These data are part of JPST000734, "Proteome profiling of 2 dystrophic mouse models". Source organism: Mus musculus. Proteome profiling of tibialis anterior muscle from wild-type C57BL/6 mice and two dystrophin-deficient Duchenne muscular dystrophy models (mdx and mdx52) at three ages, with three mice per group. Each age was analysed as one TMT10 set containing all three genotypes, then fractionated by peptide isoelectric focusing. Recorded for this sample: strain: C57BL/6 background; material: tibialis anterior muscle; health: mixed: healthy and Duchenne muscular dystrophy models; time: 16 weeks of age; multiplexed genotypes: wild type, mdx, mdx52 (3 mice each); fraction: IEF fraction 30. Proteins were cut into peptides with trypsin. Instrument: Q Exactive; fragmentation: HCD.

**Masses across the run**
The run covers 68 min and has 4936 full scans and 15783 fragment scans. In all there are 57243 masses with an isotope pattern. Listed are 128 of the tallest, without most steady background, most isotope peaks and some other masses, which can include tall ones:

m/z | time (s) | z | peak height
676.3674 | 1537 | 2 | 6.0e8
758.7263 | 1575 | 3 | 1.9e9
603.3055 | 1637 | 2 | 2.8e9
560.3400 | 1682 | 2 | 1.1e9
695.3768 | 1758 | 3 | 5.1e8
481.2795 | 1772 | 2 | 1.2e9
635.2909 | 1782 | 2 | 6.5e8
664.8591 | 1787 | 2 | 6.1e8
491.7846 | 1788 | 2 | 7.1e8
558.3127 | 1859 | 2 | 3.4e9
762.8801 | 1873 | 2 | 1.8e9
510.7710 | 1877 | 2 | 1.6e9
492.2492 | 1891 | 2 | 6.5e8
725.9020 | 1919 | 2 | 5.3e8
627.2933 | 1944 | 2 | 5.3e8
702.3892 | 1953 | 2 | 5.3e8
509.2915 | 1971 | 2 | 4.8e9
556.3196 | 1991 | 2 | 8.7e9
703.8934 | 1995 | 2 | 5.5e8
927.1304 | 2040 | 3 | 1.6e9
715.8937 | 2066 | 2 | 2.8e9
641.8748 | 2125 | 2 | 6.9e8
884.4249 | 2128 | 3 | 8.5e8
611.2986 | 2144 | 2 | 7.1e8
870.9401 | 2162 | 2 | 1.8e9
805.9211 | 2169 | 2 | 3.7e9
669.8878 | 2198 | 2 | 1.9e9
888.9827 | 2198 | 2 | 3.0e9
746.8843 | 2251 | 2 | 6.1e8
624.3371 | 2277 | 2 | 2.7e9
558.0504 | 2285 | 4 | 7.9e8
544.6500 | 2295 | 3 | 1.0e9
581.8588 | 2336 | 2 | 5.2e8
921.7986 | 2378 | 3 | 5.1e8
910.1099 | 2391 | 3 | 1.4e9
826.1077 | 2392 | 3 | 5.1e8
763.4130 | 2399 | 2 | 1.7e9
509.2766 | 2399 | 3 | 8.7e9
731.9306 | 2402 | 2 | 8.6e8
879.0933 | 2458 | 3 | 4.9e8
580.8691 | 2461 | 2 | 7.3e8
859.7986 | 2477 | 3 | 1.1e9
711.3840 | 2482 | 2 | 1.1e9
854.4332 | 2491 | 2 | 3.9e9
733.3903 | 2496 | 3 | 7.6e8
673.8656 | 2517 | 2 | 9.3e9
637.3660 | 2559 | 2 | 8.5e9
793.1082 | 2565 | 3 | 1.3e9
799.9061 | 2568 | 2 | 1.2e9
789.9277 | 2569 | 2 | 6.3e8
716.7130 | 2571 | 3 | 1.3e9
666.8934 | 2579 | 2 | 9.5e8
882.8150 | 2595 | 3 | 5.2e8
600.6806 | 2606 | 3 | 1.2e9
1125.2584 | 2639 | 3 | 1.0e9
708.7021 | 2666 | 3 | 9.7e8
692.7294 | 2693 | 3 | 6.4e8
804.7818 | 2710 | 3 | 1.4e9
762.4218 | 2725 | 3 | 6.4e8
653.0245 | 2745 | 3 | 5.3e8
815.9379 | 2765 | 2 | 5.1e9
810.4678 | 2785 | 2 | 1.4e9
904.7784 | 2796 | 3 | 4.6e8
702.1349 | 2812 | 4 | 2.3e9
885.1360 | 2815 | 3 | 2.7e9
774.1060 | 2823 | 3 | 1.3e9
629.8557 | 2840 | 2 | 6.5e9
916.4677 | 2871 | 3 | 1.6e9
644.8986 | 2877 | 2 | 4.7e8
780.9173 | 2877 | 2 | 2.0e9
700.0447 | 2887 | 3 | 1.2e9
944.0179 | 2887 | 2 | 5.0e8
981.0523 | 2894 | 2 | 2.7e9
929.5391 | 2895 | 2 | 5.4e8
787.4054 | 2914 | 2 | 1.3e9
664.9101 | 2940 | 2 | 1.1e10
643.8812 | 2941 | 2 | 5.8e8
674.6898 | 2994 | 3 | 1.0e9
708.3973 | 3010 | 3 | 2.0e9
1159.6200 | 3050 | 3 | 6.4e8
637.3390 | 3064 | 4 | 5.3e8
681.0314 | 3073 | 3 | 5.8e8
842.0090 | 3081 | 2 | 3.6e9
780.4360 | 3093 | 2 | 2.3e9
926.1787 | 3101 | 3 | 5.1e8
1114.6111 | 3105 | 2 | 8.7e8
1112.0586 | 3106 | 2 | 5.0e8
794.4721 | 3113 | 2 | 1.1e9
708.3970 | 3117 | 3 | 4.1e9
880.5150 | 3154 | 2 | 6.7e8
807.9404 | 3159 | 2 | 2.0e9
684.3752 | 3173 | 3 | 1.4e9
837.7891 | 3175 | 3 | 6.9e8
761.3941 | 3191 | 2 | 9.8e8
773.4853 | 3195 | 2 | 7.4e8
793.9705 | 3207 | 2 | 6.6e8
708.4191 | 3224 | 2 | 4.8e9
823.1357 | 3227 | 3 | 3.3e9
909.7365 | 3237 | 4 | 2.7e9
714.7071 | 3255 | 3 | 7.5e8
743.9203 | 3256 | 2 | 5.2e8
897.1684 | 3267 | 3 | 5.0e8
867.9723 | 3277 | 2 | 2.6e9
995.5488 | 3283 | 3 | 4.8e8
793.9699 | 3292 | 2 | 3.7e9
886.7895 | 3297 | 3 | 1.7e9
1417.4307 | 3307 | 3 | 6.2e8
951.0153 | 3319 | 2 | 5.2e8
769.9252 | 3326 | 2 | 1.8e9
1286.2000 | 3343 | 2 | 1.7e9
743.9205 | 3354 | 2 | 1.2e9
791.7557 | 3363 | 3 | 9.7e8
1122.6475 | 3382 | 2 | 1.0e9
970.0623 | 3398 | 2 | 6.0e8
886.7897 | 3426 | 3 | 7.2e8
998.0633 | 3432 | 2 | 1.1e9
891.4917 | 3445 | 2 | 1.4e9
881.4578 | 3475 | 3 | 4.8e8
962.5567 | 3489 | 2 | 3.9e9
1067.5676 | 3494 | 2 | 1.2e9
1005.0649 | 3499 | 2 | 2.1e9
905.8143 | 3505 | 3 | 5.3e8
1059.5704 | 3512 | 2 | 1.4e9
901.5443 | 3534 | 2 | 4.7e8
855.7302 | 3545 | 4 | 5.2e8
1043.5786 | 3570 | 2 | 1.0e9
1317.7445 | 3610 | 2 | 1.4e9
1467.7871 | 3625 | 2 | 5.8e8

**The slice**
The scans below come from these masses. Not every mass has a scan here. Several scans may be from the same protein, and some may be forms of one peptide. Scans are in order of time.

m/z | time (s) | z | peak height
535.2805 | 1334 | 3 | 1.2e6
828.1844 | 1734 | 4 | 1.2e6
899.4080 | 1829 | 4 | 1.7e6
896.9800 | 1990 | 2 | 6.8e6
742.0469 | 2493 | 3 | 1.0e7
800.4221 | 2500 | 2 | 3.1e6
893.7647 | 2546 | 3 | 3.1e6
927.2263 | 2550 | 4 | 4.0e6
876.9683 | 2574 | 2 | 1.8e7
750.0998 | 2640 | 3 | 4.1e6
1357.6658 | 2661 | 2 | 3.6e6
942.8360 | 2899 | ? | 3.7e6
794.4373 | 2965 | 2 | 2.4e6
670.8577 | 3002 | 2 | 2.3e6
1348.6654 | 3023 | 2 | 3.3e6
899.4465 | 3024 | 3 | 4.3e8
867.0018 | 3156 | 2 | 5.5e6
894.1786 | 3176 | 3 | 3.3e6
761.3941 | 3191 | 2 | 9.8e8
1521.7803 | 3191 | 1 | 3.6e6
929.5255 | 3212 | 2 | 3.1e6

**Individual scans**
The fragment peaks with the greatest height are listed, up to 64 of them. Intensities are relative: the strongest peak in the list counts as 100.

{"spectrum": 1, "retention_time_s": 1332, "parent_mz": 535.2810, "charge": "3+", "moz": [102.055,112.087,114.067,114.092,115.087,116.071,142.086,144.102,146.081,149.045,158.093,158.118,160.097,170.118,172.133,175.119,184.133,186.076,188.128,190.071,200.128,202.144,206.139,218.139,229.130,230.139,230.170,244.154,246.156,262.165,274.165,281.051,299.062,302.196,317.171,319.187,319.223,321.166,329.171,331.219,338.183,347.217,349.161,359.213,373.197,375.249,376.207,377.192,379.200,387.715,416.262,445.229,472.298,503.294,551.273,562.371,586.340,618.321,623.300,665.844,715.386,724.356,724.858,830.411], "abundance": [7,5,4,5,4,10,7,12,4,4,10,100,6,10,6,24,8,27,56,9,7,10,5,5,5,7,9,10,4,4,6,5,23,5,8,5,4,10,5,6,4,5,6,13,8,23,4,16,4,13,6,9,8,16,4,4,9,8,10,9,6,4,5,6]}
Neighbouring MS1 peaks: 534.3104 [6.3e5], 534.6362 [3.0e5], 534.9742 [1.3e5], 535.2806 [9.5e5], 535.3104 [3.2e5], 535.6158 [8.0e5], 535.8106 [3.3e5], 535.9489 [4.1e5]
Annotation: 175.12 = y_1 +R, 246.16 = y_2 +A, 416.26 = y_4 +GI, 503.29 = y_5 +S, 618.32 = y_6 +D, 387.72 = y_7(2+) +R, 445.23 = y_8(2+) +D, 359.21 = b_1 +[TMT6plex]-E, 472.30 = b_2 +L, 586.34 = b_3 +N, 715.39 = b_4 +E, 830.41 = b_5 +D, 551.27 = b_7(2+) +RD, 623.30 = b_9(2+) +SG, 158.09 = y_1-17, 229.13 = y_2-17, 379.20 = y_7-17(2+), 331.22 = a_1, 102.06 = imm E, 112.09 = imm R-17, 230.17 = cleaved tag
Possible peptides:
#1 [TMT6plex]-ELNEDRDSGIAR 99%

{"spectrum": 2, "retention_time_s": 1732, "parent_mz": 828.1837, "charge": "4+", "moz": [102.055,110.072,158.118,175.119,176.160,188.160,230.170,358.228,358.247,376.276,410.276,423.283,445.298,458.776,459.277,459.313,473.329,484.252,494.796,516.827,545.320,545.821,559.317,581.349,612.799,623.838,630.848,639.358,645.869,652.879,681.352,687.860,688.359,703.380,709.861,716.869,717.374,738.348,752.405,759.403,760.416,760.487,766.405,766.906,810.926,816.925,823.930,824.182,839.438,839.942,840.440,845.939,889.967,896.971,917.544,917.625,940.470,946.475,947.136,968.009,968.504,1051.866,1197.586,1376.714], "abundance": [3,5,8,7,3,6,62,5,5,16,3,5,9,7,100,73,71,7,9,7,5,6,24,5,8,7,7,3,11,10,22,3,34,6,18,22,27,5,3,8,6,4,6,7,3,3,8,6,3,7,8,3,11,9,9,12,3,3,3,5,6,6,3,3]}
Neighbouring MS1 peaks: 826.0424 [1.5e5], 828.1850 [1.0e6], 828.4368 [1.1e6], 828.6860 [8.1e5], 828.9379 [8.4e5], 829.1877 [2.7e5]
Annotation: 376.28 = y_1 +K[TMT6plex], 473.33 = y_2 +P, 917.63 = y_4 +SK[TMT6plex], 459.31 = y_4(2+), 516.83 = y_5(2+) +D, 581.35 = y_6(2+) +E, 645.87 = y_7(2+) +E, 703.38 = y_8(2+) +D, 810.93 = y_10(2+) +SQ, 839.44 = y_11(2+) +G, 889.97 = y_12(2+) +T, 968.01 = y_14(2+) +GV, 358.23 = b_1 +[TMT6plex]-Q, 358.25 = b_2(2+) +K[TMT6plex], 917.54 = b_4 +SD, 459.28 = b_4(2+), 494.80 = b_5(2+) +A, 559.32 = b_6(2+) +E, 630.85 = b_7(2+) +E[Methyl], 688.36 = b_8(2+) +D, 716.87 = b_9(2+) +G, 766.41 = b_10(2+) +V, 816.93 = b_11(2+) +T, 946.48 = b_20(3+), 823.93 = p-17(4+), 445.30 = int(K[TMT6plex]S), 102.06 = imm E, 230.17 = cleaved tag, 717.37 = b_9(2+) 13C, 766.91 = b_10(2+) 13C, 824.18 = p-17(4+) 13C, 968.50 = y_14(2+) 13C
Possible peptides:
#1 [TMT6plex]-QK[TMT6plex]SDAEE[Methyl]DGVTGSQDEEDSK[TMT6plex]PK[TMT6plex] 65%
#2 [TMT6plex]-QK[TMT6plex]SDAEED[Methyl]GVTGSQDEEDSK[TMT6plex]PK[TMT6plex] 15%
#3 [TMT6plex]-QK[TMT6plex]SDAE[Methyl]EDGVTGSQDEEDSK[TMT6plex]PK[TMT6plex] 5%

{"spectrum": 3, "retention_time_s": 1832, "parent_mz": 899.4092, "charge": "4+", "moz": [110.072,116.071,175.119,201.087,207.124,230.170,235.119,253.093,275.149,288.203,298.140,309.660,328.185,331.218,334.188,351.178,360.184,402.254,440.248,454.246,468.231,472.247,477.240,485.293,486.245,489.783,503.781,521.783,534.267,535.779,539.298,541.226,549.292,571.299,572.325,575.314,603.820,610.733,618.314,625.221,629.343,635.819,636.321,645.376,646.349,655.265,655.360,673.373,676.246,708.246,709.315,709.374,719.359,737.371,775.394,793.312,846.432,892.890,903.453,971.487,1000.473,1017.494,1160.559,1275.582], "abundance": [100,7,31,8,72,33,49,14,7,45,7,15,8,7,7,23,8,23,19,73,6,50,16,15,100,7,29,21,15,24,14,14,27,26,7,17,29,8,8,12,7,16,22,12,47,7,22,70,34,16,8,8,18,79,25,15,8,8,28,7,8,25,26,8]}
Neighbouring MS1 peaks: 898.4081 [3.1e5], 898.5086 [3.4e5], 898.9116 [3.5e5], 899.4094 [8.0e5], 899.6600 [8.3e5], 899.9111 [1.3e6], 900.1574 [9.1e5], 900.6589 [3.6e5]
Annotation: 175.12 = y_1 +R, 288.20 = y_2 +L, 575.31 = y_5 +SAE, 646.35 = y_6 +A, 775.39 = y_7 +E, 846.43 = y_8 +A, 903.45 = y_9 +G, 1017.49 = y_10 +N, 1160.56 = y_11 +E[Methyl], 1275.58 = y_12 +D, 892.89 = y_16(2+), 331.22 = b_1 +[TMT6plex]-T, 402.25 = b_2 +A, 549.29 = b_3 +M[Oxidation], 636.32 = b_4 +S, 737.37 = b_5 +T, 971.49 = b_7 +PH, 486.25 = b_7(2+), 535.78 = b_8(2+) +V, 571.30 = b_9(2+) +A, 635.82 = b_10(2+) +E, 1000.47 = y_10-17, 485.29 = b_3-64, 572.33 = b_4-64, 618.31 = b_4-18, 673.37 = b_5-64, 719.36 = b_5-18, 477.24 = b_7-18(2+), 709.37 = a_5, 201.09 = int(AE), 207.12 = int(PH-28), 235.12 = int(PH), 253.09 = int(HD), 298.14 = int(AEP), 334.19 = int(PHV), 534.27 = int(PHVAE), 541.23 = int(PAENE), 110.07 = imm H, 230.17 = cleaved tag
Possible peptides:
#1 [TMT6plex]-TAM[Oxidation]STPHVAEPAENEHDEQDE[Methyl]NGAEASAELR 90%

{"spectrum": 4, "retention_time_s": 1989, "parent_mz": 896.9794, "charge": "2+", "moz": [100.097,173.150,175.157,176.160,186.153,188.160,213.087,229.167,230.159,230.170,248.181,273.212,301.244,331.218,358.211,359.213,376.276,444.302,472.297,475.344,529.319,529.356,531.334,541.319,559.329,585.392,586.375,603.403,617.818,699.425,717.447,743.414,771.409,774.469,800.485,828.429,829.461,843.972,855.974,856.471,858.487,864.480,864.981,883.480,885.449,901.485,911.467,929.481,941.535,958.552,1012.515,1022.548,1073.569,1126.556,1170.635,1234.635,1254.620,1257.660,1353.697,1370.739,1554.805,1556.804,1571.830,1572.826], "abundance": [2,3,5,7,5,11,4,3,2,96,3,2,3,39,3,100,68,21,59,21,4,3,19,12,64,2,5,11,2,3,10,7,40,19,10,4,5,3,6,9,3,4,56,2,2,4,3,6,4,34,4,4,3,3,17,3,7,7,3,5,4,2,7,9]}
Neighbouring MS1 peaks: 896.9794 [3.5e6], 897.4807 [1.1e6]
Annotation: 376.28 = y_1 +K[TMT6plex], 475.34 = y_2 +V, 603.40 = y_3 +Q, 717.45 = y_4 +N, 864.48 = y_5 +M[Oxidation], 1022.55 = y_7 +GT, 1234.64 = y_9 +PD, 617.82 = y_9(2+), 359.21 = b_1 +[TMT6plex]-E, 472.30 = b_2 +L, 559.33 = b_3 +S, 771.41 = b_5 +PD, 828.43 = b_6 +G, 929.48 = b_7 +T, 585.39 = y_3-18, 586.38 = y_3-17, 800.49 = y_5-64, 958.55 = y_7-64, 1170.64 = y_9-64, 1257.66 = y_10-64, 541.32 = b_3-18, 911.47 = b_7-18, 1012.52 = b_8-64, 1126.56 = b_9-64, 1254.62 = b_10-64, 331.22 = a_1, 444.30 = a_2, 531.33 = a_3, 743.41 = a_5, 901.49 = a_7, 864.98 = p-64(2+), 213.09 = int(PD), 230.17 = cleaved tag
Possible peptides:
#1 [TMT6plex]-ELSPDGTM[Oxidation]NQVK[TMT6plex] 99%

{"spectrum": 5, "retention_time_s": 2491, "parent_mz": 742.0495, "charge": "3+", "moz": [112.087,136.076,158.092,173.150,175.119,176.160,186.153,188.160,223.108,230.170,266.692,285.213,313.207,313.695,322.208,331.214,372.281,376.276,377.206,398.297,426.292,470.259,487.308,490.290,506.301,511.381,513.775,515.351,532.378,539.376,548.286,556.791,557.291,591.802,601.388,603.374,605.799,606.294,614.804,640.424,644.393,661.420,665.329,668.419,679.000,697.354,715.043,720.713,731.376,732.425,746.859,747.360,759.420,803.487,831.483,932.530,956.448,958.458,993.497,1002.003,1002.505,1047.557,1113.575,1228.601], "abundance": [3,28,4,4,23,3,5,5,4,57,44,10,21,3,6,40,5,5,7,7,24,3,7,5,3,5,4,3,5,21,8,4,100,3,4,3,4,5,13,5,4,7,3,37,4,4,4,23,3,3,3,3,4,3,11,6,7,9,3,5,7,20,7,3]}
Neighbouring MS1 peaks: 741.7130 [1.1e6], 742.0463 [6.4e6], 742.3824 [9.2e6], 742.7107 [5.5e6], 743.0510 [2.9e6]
Annotation: 175.12 = y_1 +R, 532.38 = y_2 +K[TMT6plex], 266.69 = y_2(2+), 661.42 = y_3 +E, 331.21 = y_3(2+), 470.26 = y_5(2+) +YD, 513.78 = y_6(2+) +S, 1113.58 = y_7 +S, 557.29 = y_7(2+), 1228.60 = y_8 +D, 614.80 = y_8(2+), 665.33 = y_9(2+) +T, 746.86 = y_10(2+) +Y, 377.21 = b_1 +[TMT6plex]-M[Oxidation], 490.29 = b_2 +L, 603.37 = b_3 +L, 158.09 = y_1-17, 515.35 = y_2-17, 644.39 = y_3-17, 322.21 = y_3-18(2+), 759.42 = y_4-17, 548.29 = y_7-18(2+), 605.80 = y_8-18(2+), 606.29 = y_8-17(2+), 426.29 = b_2-64, 539.38 = b_3-64, 668.42 = b_4-64, 831.48 = b_5-64, 932.53 = b_6-64, 1047.56 = b_7-64, 720.71 = p-64(3+), 487.31 = int(EK[TMT6plex]), 112.09 = imm R-17, 136.08 = imm Y, 230.17 = cleaved tag, 747.36 = y_10(2+) 13C
Possible peptides:
#1 [TMT6plex]-M[Oxidation]LLEYTDSSYDEK[TMT6plex]R 99%

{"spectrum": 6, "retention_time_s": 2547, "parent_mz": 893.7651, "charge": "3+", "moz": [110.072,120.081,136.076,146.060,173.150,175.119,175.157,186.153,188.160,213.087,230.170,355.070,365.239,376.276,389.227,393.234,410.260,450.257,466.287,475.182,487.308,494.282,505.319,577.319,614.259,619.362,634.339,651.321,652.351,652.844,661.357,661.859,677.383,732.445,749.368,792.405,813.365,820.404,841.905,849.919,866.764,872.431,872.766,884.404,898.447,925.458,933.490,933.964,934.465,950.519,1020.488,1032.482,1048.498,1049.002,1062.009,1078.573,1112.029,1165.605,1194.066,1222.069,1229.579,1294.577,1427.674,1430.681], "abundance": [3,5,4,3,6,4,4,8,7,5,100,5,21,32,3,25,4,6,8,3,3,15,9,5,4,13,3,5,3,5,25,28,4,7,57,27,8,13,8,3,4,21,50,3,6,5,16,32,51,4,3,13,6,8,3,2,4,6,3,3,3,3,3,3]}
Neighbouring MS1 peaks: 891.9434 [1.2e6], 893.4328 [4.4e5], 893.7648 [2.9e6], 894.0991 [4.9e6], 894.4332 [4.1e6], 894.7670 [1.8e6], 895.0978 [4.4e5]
Annotation: 376.28 = y_1 +K[TMT6plex], 505.32 = y_2 +E, 619.36 = y_3 +N, 732.45 = y_4 +L, 950.52 = y_5 +W[Dioxidation], 1078.57 = y_6 +Q, 1165.61 = y_7 +S, 661.36 = y_8(2+) +R, 792.41 = y_10(2+) +FD, 849.92 = y_11(2+) +D, 898.45 = y_12(2+) +P, 933.96 = y_13(2+) +A, 393.23 = b_1 +[TMT6plex]-Y, 494.28 = b_2 +T, 813.37 = b_5 +M[Oxidation]GD, 884.40 = b_6 +A, 487.31 = y_2-18, 933.49 = y_5-17, 652.35 = y_8-18(2+), 652.84 = y_8-17(2+), 925.46 = y_13-17(2+), 577.32 = b_3-64, 634.34 = b_4-64, 749.37 = b_5-64, 820.40 = b_6-64, 1032.48 = b_8-64, 1294.58 = b_10-64, 365.24 = a_1, 466.29 = a_2, 872.43 = p-64(3+), 475.18 = int(PDFD), 120.08 = imm F, 136.08 = imm Y, 230.17 = cleaved tag, 661.86 = y_8(2+) 13C, 872.77 = p-64(3+) 13C, 934.47 = y_13(2+) 13C
Possible peptides:
#1 [TMT6plex]-YTM[Oxidation]GDAPDFDRSQW[Dioxidation]LNEK[TMT6plex] 90%

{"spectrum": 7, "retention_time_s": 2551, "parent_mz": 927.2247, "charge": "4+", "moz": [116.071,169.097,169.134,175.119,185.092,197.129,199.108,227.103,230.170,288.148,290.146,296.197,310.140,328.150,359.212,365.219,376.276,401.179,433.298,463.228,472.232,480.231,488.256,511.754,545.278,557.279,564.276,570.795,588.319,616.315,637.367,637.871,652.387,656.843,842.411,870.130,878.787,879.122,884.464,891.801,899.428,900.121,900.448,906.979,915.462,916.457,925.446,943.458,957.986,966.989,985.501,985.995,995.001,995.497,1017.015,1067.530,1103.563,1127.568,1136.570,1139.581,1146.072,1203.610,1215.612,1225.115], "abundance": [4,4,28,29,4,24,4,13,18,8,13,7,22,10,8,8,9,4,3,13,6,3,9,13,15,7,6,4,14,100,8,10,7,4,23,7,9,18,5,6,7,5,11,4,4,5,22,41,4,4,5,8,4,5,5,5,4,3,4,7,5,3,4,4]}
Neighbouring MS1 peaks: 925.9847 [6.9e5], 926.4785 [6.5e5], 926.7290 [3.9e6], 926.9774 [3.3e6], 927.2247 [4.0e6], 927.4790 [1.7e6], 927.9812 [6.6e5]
Annotation: 175.12 = y_1 +R, 290.15 = y_2 +D, 288.15 = y_4(2+) +ER, 480.23 = y_8(2+), 564.28 = y_10(2+) +PA, 1103.56 = y_21(2+), 359.21 = b_1 +[TMT6plex]-E, 488.26 = b_2 +E, 545.28 = b_3 +G, 616.32 = b_4 +A, 842.41 = b_6 +PE, 943.46 = b_7 +T, 1139.58 = b_9 +PV, 557.28 = y_4-18, 915.46 = y_17-18(2+), 995.00 = y_19-17(2+), 925.45 = b_7-18, 588.32 = a_4, 169.10 = int(AP), 169.13 = int(PV-28), 197.13 = int(PV), 199.11 = int(TP), 227.10 = int(PE), 296.20 = int(PVV), 310.14 = int(PET-18), 328.15 = int(PET), 401.18 = int(DER), 230.17 = cleaved tag, 995.50 = y_19-17(2+) 13C
Possible peptides:
#1 [TMT6plex]-EEGAPETPVVSATTVGTLARPGPEPAPATDERDR picked at isotope +3 90%

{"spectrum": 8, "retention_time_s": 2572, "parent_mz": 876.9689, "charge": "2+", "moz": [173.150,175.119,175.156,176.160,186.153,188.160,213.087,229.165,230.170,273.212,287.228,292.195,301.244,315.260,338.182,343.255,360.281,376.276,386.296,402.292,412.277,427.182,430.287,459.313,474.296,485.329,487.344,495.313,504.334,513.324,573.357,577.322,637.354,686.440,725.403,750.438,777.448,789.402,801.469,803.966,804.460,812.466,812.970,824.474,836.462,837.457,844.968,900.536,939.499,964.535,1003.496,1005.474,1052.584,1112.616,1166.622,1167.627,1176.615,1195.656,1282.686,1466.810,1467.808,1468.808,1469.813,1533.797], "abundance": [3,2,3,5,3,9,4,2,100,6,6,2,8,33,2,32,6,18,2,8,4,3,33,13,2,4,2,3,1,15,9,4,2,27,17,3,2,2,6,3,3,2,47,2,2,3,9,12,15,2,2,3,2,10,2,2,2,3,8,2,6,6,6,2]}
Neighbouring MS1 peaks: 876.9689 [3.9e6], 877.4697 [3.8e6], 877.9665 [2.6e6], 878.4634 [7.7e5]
Annotation: 376.28 = y_1 +K[TMT6plex], 637.35 = y_3 +NM[Oxidation], 750.44 = y_4 +L, 964.54 = y_6 +VD, 1176.62 = y_8 +PD, 343.26 = b_1 +[TMT6plex]-I, 430.29 = b_2 +S, 577.32 = b_3 +M[Oxidation], 789.40 = b_5 +PD, 1003.50 = b_7 +VD, 459.31 = y_2-64, 573.36 = y_3-64, 686.44 = y_4-64, 801.47 = y_5-64, 900.54 = y_6-64, 1112.62 = y_8-64, 412.28 = b_2-18, 513.32 = b_3-64, 725.40 = b_5-64, 824.47 = b_6-64, 939.50 = b_7-64, 1052.58 = b_8-64, 1166.62 = b_9-64, 315.26 = a_1, 402.29 = a_2, 844.97 = p-64(2+), 427.18 = int(PDVD), 230.17 = cleaved tag, 1167.63 = b_9-64 13C
Possible peptides:
#1 [TMT6plex]-ISM[Oxidation]PDVDLNM[Oxidation]K[TMT6plex] 99%

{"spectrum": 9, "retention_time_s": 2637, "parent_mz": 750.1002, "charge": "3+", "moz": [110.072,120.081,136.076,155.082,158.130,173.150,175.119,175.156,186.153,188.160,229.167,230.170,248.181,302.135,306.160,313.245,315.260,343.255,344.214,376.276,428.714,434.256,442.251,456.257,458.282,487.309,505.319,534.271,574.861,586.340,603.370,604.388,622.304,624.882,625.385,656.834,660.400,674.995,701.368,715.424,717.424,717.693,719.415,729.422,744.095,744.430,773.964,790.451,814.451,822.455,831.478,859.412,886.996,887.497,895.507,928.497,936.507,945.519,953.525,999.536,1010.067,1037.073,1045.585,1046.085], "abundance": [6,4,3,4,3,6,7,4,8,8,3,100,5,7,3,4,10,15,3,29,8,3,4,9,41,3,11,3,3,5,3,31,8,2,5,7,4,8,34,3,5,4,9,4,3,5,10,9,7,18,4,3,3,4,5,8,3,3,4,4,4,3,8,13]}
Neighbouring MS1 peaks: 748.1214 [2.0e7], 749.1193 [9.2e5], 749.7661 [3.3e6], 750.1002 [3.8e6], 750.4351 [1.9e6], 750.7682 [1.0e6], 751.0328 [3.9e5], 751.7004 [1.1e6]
Annotation: 376.28 = y_1 +K[TMT6plex], 505.32 = y_2 +E, 604.39 = y_3 +V, 719.42 = y_4 +D, 790.45 = y_5 +A, 624.88 = y_7(2+) +TK[TMT6plex], 660.40 = y_8(2+) +A, 717.42 = y_9(2+) +N, 773.96 = y_10(2+) +I, 831.48 = y_11(2+) +D, 895.51 = y_12(2+) +Q, 343.26 = b_1 +[TMT6plex]-L, 458.28 = b_2 +D, 586.34 = b_3 +Q, 701.37 = b_4 +D, 814.45 = b_5 +I, 928.50 = b_6 +N, 999.54 = b_7 +A, 729.42 = b_9(2+) +TK[TMT6plex], 822.46 = b_11(2+) +AD, 936.51 = b_13(2+) +VE, 487.31 = y_2-18, 887.00 = y_12-17(2+), 315.26 = a_1, 744.10 = p-17(3+), 230.17 = cleaved tag, 625.39 = y_7(2+) 13C, 744.43 = p-17(3+) 13C, 887.50 = y_12-17(2+) 13C
Possible peptides:
#1 [TMT6plex]-LDQDINATK[TMT6plex]ADVEK[TMT6plex] picked at isotope +1 99%

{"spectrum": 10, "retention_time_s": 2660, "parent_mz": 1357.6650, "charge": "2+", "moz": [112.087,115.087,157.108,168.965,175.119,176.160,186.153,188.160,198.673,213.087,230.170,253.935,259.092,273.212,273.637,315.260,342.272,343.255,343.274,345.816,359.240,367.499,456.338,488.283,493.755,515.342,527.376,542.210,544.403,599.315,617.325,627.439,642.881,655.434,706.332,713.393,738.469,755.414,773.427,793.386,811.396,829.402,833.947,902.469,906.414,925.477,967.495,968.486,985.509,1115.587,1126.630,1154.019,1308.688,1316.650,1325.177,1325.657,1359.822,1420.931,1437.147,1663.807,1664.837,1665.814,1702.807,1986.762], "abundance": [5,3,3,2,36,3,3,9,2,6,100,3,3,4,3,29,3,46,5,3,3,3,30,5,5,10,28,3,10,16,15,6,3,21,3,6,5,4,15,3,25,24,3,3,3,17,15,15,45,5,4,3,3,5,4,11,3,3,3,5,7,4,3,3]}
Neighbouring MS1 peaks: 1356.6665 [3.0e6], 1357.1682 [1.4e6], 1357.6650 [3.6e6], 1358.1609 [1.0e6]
Annotation: 175.12 = y_1 +R, 515.34 = y_4 +ALR, 773.43 = y_6 +EE, 985.51 = y_8 +PD, 343.26 = b_1 +[TMT6plex]-I, 456.34 = b_2 +L, 527.38 = b_3 +A, 655.43 = b_4 +Q, 157.11 = y_1-18, 755.41 = y_6-18, 967.50 = y_8-18, 968.49 = y_8-17, 315.26 = a_1, 627.44 = a_4, 213.09 = int(DP), 259.09 = int(EE), 542.21 = int(PDEEA), 112.09 = imm R-17, 230.17 = cleaved tag
Possible peptides:
#1 [TMT6plex]-ILAQMTGTEYM[Oxidation]QDPDEEALRR picked at isotope +2 55%
#2 [TMT6plex]-ILAQM[Oxidation]TGTEYMQDPDEEALRR picked at isotope +2 30%

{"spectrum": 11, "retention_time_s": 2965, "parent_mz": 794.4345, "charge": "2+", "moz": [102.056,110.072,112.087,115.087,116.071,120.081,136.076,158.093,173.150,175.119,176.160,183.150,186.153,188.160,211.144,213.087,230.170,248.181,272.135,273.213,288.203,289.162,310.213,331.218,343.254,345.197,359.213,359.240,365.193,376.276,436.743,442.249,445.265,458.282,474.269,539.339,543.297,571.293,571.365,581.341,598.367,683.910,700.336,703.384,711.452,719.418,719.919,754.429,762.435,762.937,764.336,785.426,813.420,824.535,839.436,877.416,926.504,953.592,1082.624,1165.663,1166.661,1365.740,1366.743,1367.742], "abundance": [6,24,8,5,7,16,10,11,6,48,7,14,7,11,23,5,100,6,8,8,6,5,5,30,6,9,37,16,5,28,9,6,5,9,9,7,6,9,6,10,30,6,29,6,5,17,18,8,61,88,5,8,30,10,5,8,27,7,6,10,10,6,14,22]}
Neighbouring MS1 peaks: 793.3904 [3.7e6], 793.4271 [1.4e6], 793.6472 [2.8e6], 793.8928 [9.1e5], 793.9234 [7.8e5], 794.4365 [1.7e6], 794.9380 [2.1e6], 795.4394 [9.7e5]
Annotation: 175.12 = y_1 +R, 289.16 = y_2 +N, 598.37 = y_5 +PLV, 711.45 = y_6 +I, 824.54 = y_7 +L, 1082.62 = y_9 +EE, 359.21 = b_1 +[TMT6plex]-E, 764.34 = b_4 +M[Oxidation]EE, 877.42 = b_5 +L, 158.09 = y_1-17, 272.14 = y_2-17, 581.34 = y_5-17, 1165.66 = y_10-64, 442.25 = b_2-64, 571.29 = b_3-64, 700.34 = b_4-64, 813.42 = b_5-64, 926.50 = b_6-64, 331.22 = a_1, 762.44 = p-64(2+), 785.43 = p-18(2+), 310.21 = int(PLV), 102.06 = imm E, 112.09 = imm R-17, 230.17 = cleaved tag, 762.94 = p-64(2+) 13C, 1166.66 = y_10-64 13C
Possible peptides:
#1 [TMT6plex]-EM[Oxidation]EELIPLVNR 99%

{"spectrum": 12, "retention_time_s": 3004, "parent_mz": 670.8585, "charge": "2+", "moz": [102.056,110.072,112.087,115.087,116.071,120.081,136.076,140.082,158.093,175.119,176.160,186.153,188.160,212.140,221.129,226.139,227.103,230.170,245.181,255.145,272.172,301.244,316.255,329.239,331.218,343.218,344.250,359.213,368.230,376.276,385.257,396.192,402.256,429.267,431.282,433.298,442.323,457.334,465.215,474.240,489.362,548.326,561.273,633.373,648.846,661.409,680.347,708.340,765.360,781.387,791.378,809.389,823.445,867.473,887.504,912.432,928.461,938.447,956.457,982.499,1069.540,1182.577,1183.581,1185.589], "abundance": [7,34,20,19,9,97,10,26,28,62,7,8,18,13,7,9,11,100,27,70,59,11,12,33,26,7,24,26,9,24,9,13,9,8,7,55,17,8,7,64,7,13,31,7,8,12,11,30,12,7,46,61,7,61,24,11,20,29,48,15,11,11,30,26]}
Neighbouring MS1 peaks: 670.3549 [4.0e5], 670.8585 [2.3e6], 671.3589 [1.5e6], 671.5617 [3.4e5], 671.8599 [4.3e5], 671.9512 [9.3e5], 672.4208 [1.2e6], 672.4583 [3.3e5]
Annotation: 175.12 = y_1 +R, 272.17 = y_2 +P, 385.26 = y_3 +I, 633.37 = y_5 +TF, 867.47 = y_7 +SF, 982.50 = y_8 +D, 359.21 = b_1 +[TMT6plex]-E, 474.24 = b_2 +D, 561.27 = b_3 +S, 708.34 = b_4 +F, 809.39 = b_5 +T, 956.46 = b_6 +F, 1069.54 = b_7 +I, 158.09 = y_1-17, 255.15 = y_2-17, 368.23 = y_3-17, 791.38 = b_5-18, 938.45 = b_6-18, 331.22 = a_1, 680.35 = a_4, 928.46 = a_6, 396.19 = int(FTF), 102.06 = imm E, 112.09 = imm R-17, 120.08 = imm F, 230.17 = cleaved tag
Possible peptides:
#1 [TMT6plex]-EDSFTFIPR 99%

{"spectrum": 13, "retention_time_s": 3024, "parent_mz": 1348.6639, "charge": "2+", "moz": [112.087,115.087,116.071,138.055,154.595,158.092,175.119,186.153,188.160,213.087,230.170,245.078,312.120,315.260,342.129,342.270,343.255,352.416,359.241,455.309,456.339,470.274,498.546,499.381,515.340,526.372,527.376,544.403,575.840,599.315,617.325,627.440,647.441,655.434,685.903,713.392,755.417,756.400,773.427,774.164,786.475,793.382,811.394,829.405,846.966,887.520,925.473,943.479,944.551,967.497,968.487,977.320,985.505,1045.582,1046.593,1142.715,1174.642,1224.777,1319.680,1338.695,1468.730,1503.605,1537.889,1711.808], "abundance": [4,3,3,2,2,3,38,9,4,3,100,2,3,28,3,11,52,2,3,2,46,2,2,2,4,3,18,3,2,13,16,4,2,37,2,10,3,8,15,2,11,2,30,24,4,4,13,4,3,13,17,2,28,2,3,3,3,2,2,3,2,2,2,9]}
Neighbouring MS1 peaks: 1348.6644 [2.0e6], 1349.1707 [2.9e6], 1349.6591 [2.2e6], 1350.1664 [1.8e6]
Annotation: 175.12 = y_1 +R, 515.34 = y_4 +ALR, 773.43 = y_6 +EE, 985.51 = y_8 +PD, 343.26 = b_1 +[TMT6plex]-I, 456.34 = b_2 +L, 527.38 = b_3 +A, 655.43 = b_4 +Q, 786.48 = b_5 +M, 887.52 = b_6 +T, 944.55 = b_7 +G, 1045.58 = b_8 +T, 1174.64 = b_9 +E, 1468.73 = b_11 +YM, 1711.81 = b_13 +QD, 158.09 = y_1-17, 755.42 = y_6-18, 756.40 = y_6-17, 967.50 = y_8-18, 968.49 = y_8-17, 1319.68 = b_10-18, 315.26 = a_1, 499.38 = a_3, 627.44 = a_4, 213.09 = int(DP), 245.08 = int(DE), 342.13 = int(PDE), 470.27 = int(EALR), 112.09 = imm R-17, 230.17 = cleaved tag
Possible peptides:
#1 [TMT6plex]-ILAQMTGTEYMQDPDEEALRR 99%

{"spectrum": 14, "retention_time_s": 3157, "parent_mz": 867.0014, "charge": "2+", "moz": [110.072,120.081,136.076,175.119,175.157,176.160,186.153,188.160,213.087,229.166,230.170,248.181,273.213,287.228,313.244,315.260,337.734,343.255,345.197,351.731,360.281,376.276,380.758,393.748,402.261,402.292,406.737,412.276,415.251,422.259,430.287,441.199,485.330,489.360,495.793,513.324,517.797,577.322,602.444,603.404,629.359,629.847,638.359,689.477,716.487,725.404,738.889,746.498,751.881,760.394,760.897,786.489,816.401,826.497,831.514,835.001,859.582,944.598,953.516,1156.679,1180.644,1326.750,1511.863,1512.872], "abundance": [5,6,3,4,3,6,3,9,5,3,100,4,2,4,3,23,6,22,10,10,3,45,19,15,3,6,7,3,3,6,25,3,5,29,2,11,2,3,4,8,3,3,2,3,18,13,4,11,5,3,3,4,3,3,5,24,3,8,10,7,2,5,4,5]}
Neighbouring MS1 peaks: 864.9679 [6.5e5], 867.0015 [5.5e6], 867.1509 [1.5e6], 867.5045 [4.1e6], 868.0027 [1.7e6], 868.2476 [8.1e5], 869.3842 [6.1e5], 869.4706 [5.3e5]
Annotation: none
Possible peptides: unidentified

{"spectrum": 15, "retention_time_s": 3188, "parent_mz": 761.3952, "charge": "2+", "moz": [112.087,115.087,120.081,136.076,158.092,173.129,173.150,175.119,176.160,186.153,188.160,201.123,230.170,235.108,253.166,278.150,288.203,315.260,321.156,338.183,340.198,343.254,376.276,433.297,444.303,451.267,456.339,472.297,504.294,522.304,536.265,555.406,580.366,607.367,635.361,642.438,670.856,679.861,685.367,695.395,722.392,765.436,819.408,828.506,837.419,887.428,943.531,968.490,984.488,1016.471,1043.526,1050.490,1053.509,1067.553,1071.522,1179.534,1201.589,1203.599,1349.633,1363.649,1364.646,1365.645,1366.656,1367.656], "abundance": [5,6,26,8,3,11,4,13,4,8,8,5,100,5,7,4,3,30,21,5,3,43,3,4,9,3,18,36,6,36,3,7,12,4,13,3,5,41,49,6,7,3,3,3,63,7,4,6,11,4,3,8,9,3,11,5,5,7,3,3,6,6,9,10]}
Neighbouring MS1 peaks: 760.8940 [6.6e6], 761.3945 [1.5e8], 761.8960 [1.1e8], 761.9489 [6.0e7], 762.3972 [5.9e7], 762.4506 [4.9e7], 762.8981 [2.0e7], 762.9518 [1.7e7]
Annotation: 338.18 = y_2 +RY, 451.27 = y_3 +I, 685.37 = y_5 +FS, 887.43 = y_7 +SD, 1050.49 = y_8 +Y, 1179.53 = y_9 +E, 343.25 = b_1 +[TMT6plex]-L, 472.30 = b_2 +E, 635.36 = b_3 +Y, 722.39 = b_4 +S, 837.42 = b_5 +D, 984.49 = b_6 +F, 1071.52 = b_7 +S, 670.86 = b_9(2+) +IR, 321.16 = y_2-17, 819.41 = b_5-18, 1053.51 = b_7-18, 315.26 = a_1, 444.30 = a_2, 607.37 = a_3, 1043.53 = a_7, 173.13 = int(SI-28), 201.12 = int(SI), 235.11 = int(FS), 504.29 = int(FSIR), 112.09 = imm R-17, 120.08 = imm F, 136.08 = imm Y, 230.17 = cleaved tag
Possible peptides:
#1 [TMT6plex]-LEYSDFSIRY 99%
Probably mixed in: [TMT6plex]-LLVSADDFGK[TMT6plex] [z=2] - 376.28 = y_1, 433.30 = y_2, 456.34 = b_2, 555.41 = b_3, 580.37 = y_3, 642.44 = b_4, 695.40 = y_4, 828.51 = b_6, 943.53 = b_7, 968.49 = y_7, 1067.55 = y_8

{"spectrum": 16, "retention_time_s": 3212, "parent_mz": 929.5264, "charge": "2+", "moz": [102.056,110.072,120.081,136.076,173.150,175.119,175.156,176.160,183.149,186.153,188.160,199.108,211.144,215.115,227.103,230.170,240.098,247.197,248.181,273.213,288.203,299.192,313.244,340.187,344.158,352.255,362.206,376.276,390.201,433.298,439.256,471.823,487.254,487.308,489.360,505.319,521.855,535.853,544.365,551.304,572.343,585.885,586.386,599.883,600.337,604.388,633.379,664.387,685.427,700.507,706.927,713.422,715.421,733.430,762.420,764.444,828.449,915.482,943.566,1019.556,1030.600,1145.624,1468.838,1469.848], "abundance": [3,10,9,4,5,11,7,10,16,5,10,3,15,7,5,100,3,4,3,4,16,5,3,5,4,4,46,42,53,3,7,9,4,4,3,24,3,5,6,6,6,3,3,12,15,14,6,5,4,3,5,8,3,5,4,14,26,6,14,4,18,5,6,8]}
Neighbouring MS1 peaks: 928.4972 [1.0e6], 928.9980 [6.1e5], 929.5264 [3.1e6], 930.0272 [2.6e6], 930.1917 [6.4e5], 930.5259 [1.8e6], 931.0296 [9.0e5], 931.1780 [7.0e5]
Annotation: 376.28 = y_1 +K[TMT6plex], 505.32 = y_2 +E, 604.39 = y_3 +V, 733.43 = y_4 +E, 943.57 = y_6 +PL, 1030.60 = y_7 +S, 1145.62 = y_8 +D, 1468.84 = y_11 +PLL, 390.20 = b_1 +[TMT6plex]-C[Carbamidomethyl], 487.25 = b_2 +P, 600.34 = b_3 +L, 713.42 = b_4 +L, 828.45 = b_5 +D, 915.48 = b_6 +S, 487.31 = y_2-18, 715.42 = y_4-18, 362.21 = a_1, 572.34 = a_3, 685.43 = a_4, 183.15 = int(PL-28), 211.14 = int(PL), 340.19 = int(PLE), 439.26 = int(PLLD), 102.06 = imm E, 230.17 = cleaved tag, 1469.85 = y_11 13C
Possible peptides:
#1 [TMT6plex]-C[Carbamidomethyl]PLLDSPLEVEK[TMT6plex] 99%

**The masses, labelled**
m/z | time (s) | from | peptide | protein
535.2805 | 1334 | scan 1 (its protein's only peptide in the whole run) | [TMT6plex]-ELNEDRDSGIAR | Fnip1 (rests on one peptide)
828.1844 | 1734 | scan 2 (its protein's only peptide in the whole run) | [TMT6plex]-QK[TMT6plex]SDAEE[Methyl]DGVTGSQDEEDSK[TMT6plex]PK[TMT6plex] (site uncertain) | Canx (rests on one peptide)
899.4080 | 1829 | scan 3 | [TMT6plex]-TAM[Oxidation]STPHVAEPAENEHDEQDE[Methyl]NGAEASAELR | Msn
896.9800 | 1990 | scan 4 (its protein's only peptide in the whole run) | [TMT6plex]-ELSPDGTM[Oxidation]NQVK[TMT6plex] | Apod (rests on one peptide)
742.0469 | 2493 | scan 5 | [TMT6plex]-M[Oxidation]LLEYTDSSYDEK[TMT6plex]R | Gstm1
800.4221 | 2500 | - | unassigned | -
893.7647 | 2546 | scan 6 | [TMT6plex]-YTM[Oxidation]GDAPDFDRSQW[Dioxidation]LNEK[TMT6plex] | Gstm1
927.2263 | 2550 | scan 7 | [TMT6plex]-EEGAPETPVVSATTVGTLARPGPEPAPATDERDR picked at isotope +3 | Plec
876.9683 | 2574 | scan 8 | [TMT6plex]-ISM[Oxidation]PDVDLNM[Oxidation]K[TMT6plex] | Ahnak
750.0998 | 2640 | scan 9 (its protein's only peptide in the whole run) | [TMT6plex]-LDQDINATK[TMT6plex]ADVEK[TMT6plex] picked at isotope +1 | Trip10 (rests on one peptide)
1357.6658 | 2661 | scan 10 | [TMT6plex]-ILAQMTGTEYM[Oxidation]QDPDEEALRR picked at isotope +2 (site uncertain) | Ldb3
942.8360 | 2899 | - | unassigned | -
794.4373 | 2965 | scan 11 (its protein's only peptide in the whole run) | [TMT6plex]-EM[Oxidation]EELIPLVNR | Dnm3 (rests on one peptide)
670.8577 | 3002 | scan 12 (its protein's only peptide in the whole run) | [TMT6plex]-EDSFTFIPR | Gucy1a2 (rests on one peptide)
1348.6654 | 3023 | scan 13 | [TMT6plex]-ILAQMTGTEYMQDPDEEALRR | Ldb3
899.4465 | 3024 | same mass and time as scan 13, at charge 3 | [TMT6plex]-ILAQMTGTEYMQDPDEEALRR | Ldb3
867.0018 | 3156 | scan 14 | unassigned | -
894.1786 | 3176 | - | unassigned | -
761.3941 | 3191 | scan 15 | [TMT6plex]-LEYSDFSIRY | Acyp2
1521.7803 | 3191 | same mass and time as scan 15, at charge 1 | [TMT6plex]-LEYSDFSIRY | Acyp2
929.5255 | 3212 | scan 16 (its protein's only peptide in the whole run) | [TMT6plex]-C[Carbamidomethyl]PLLDSPLEVEK[TMT6plex] | Neu3 (rests on one peptide)

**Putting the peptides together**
- Scans 5 and 6: 2 peptides of Glutathione S-transferase Mu 1 (Gstm1, P10649). These scans cover residues 19-50 of its 218 residues.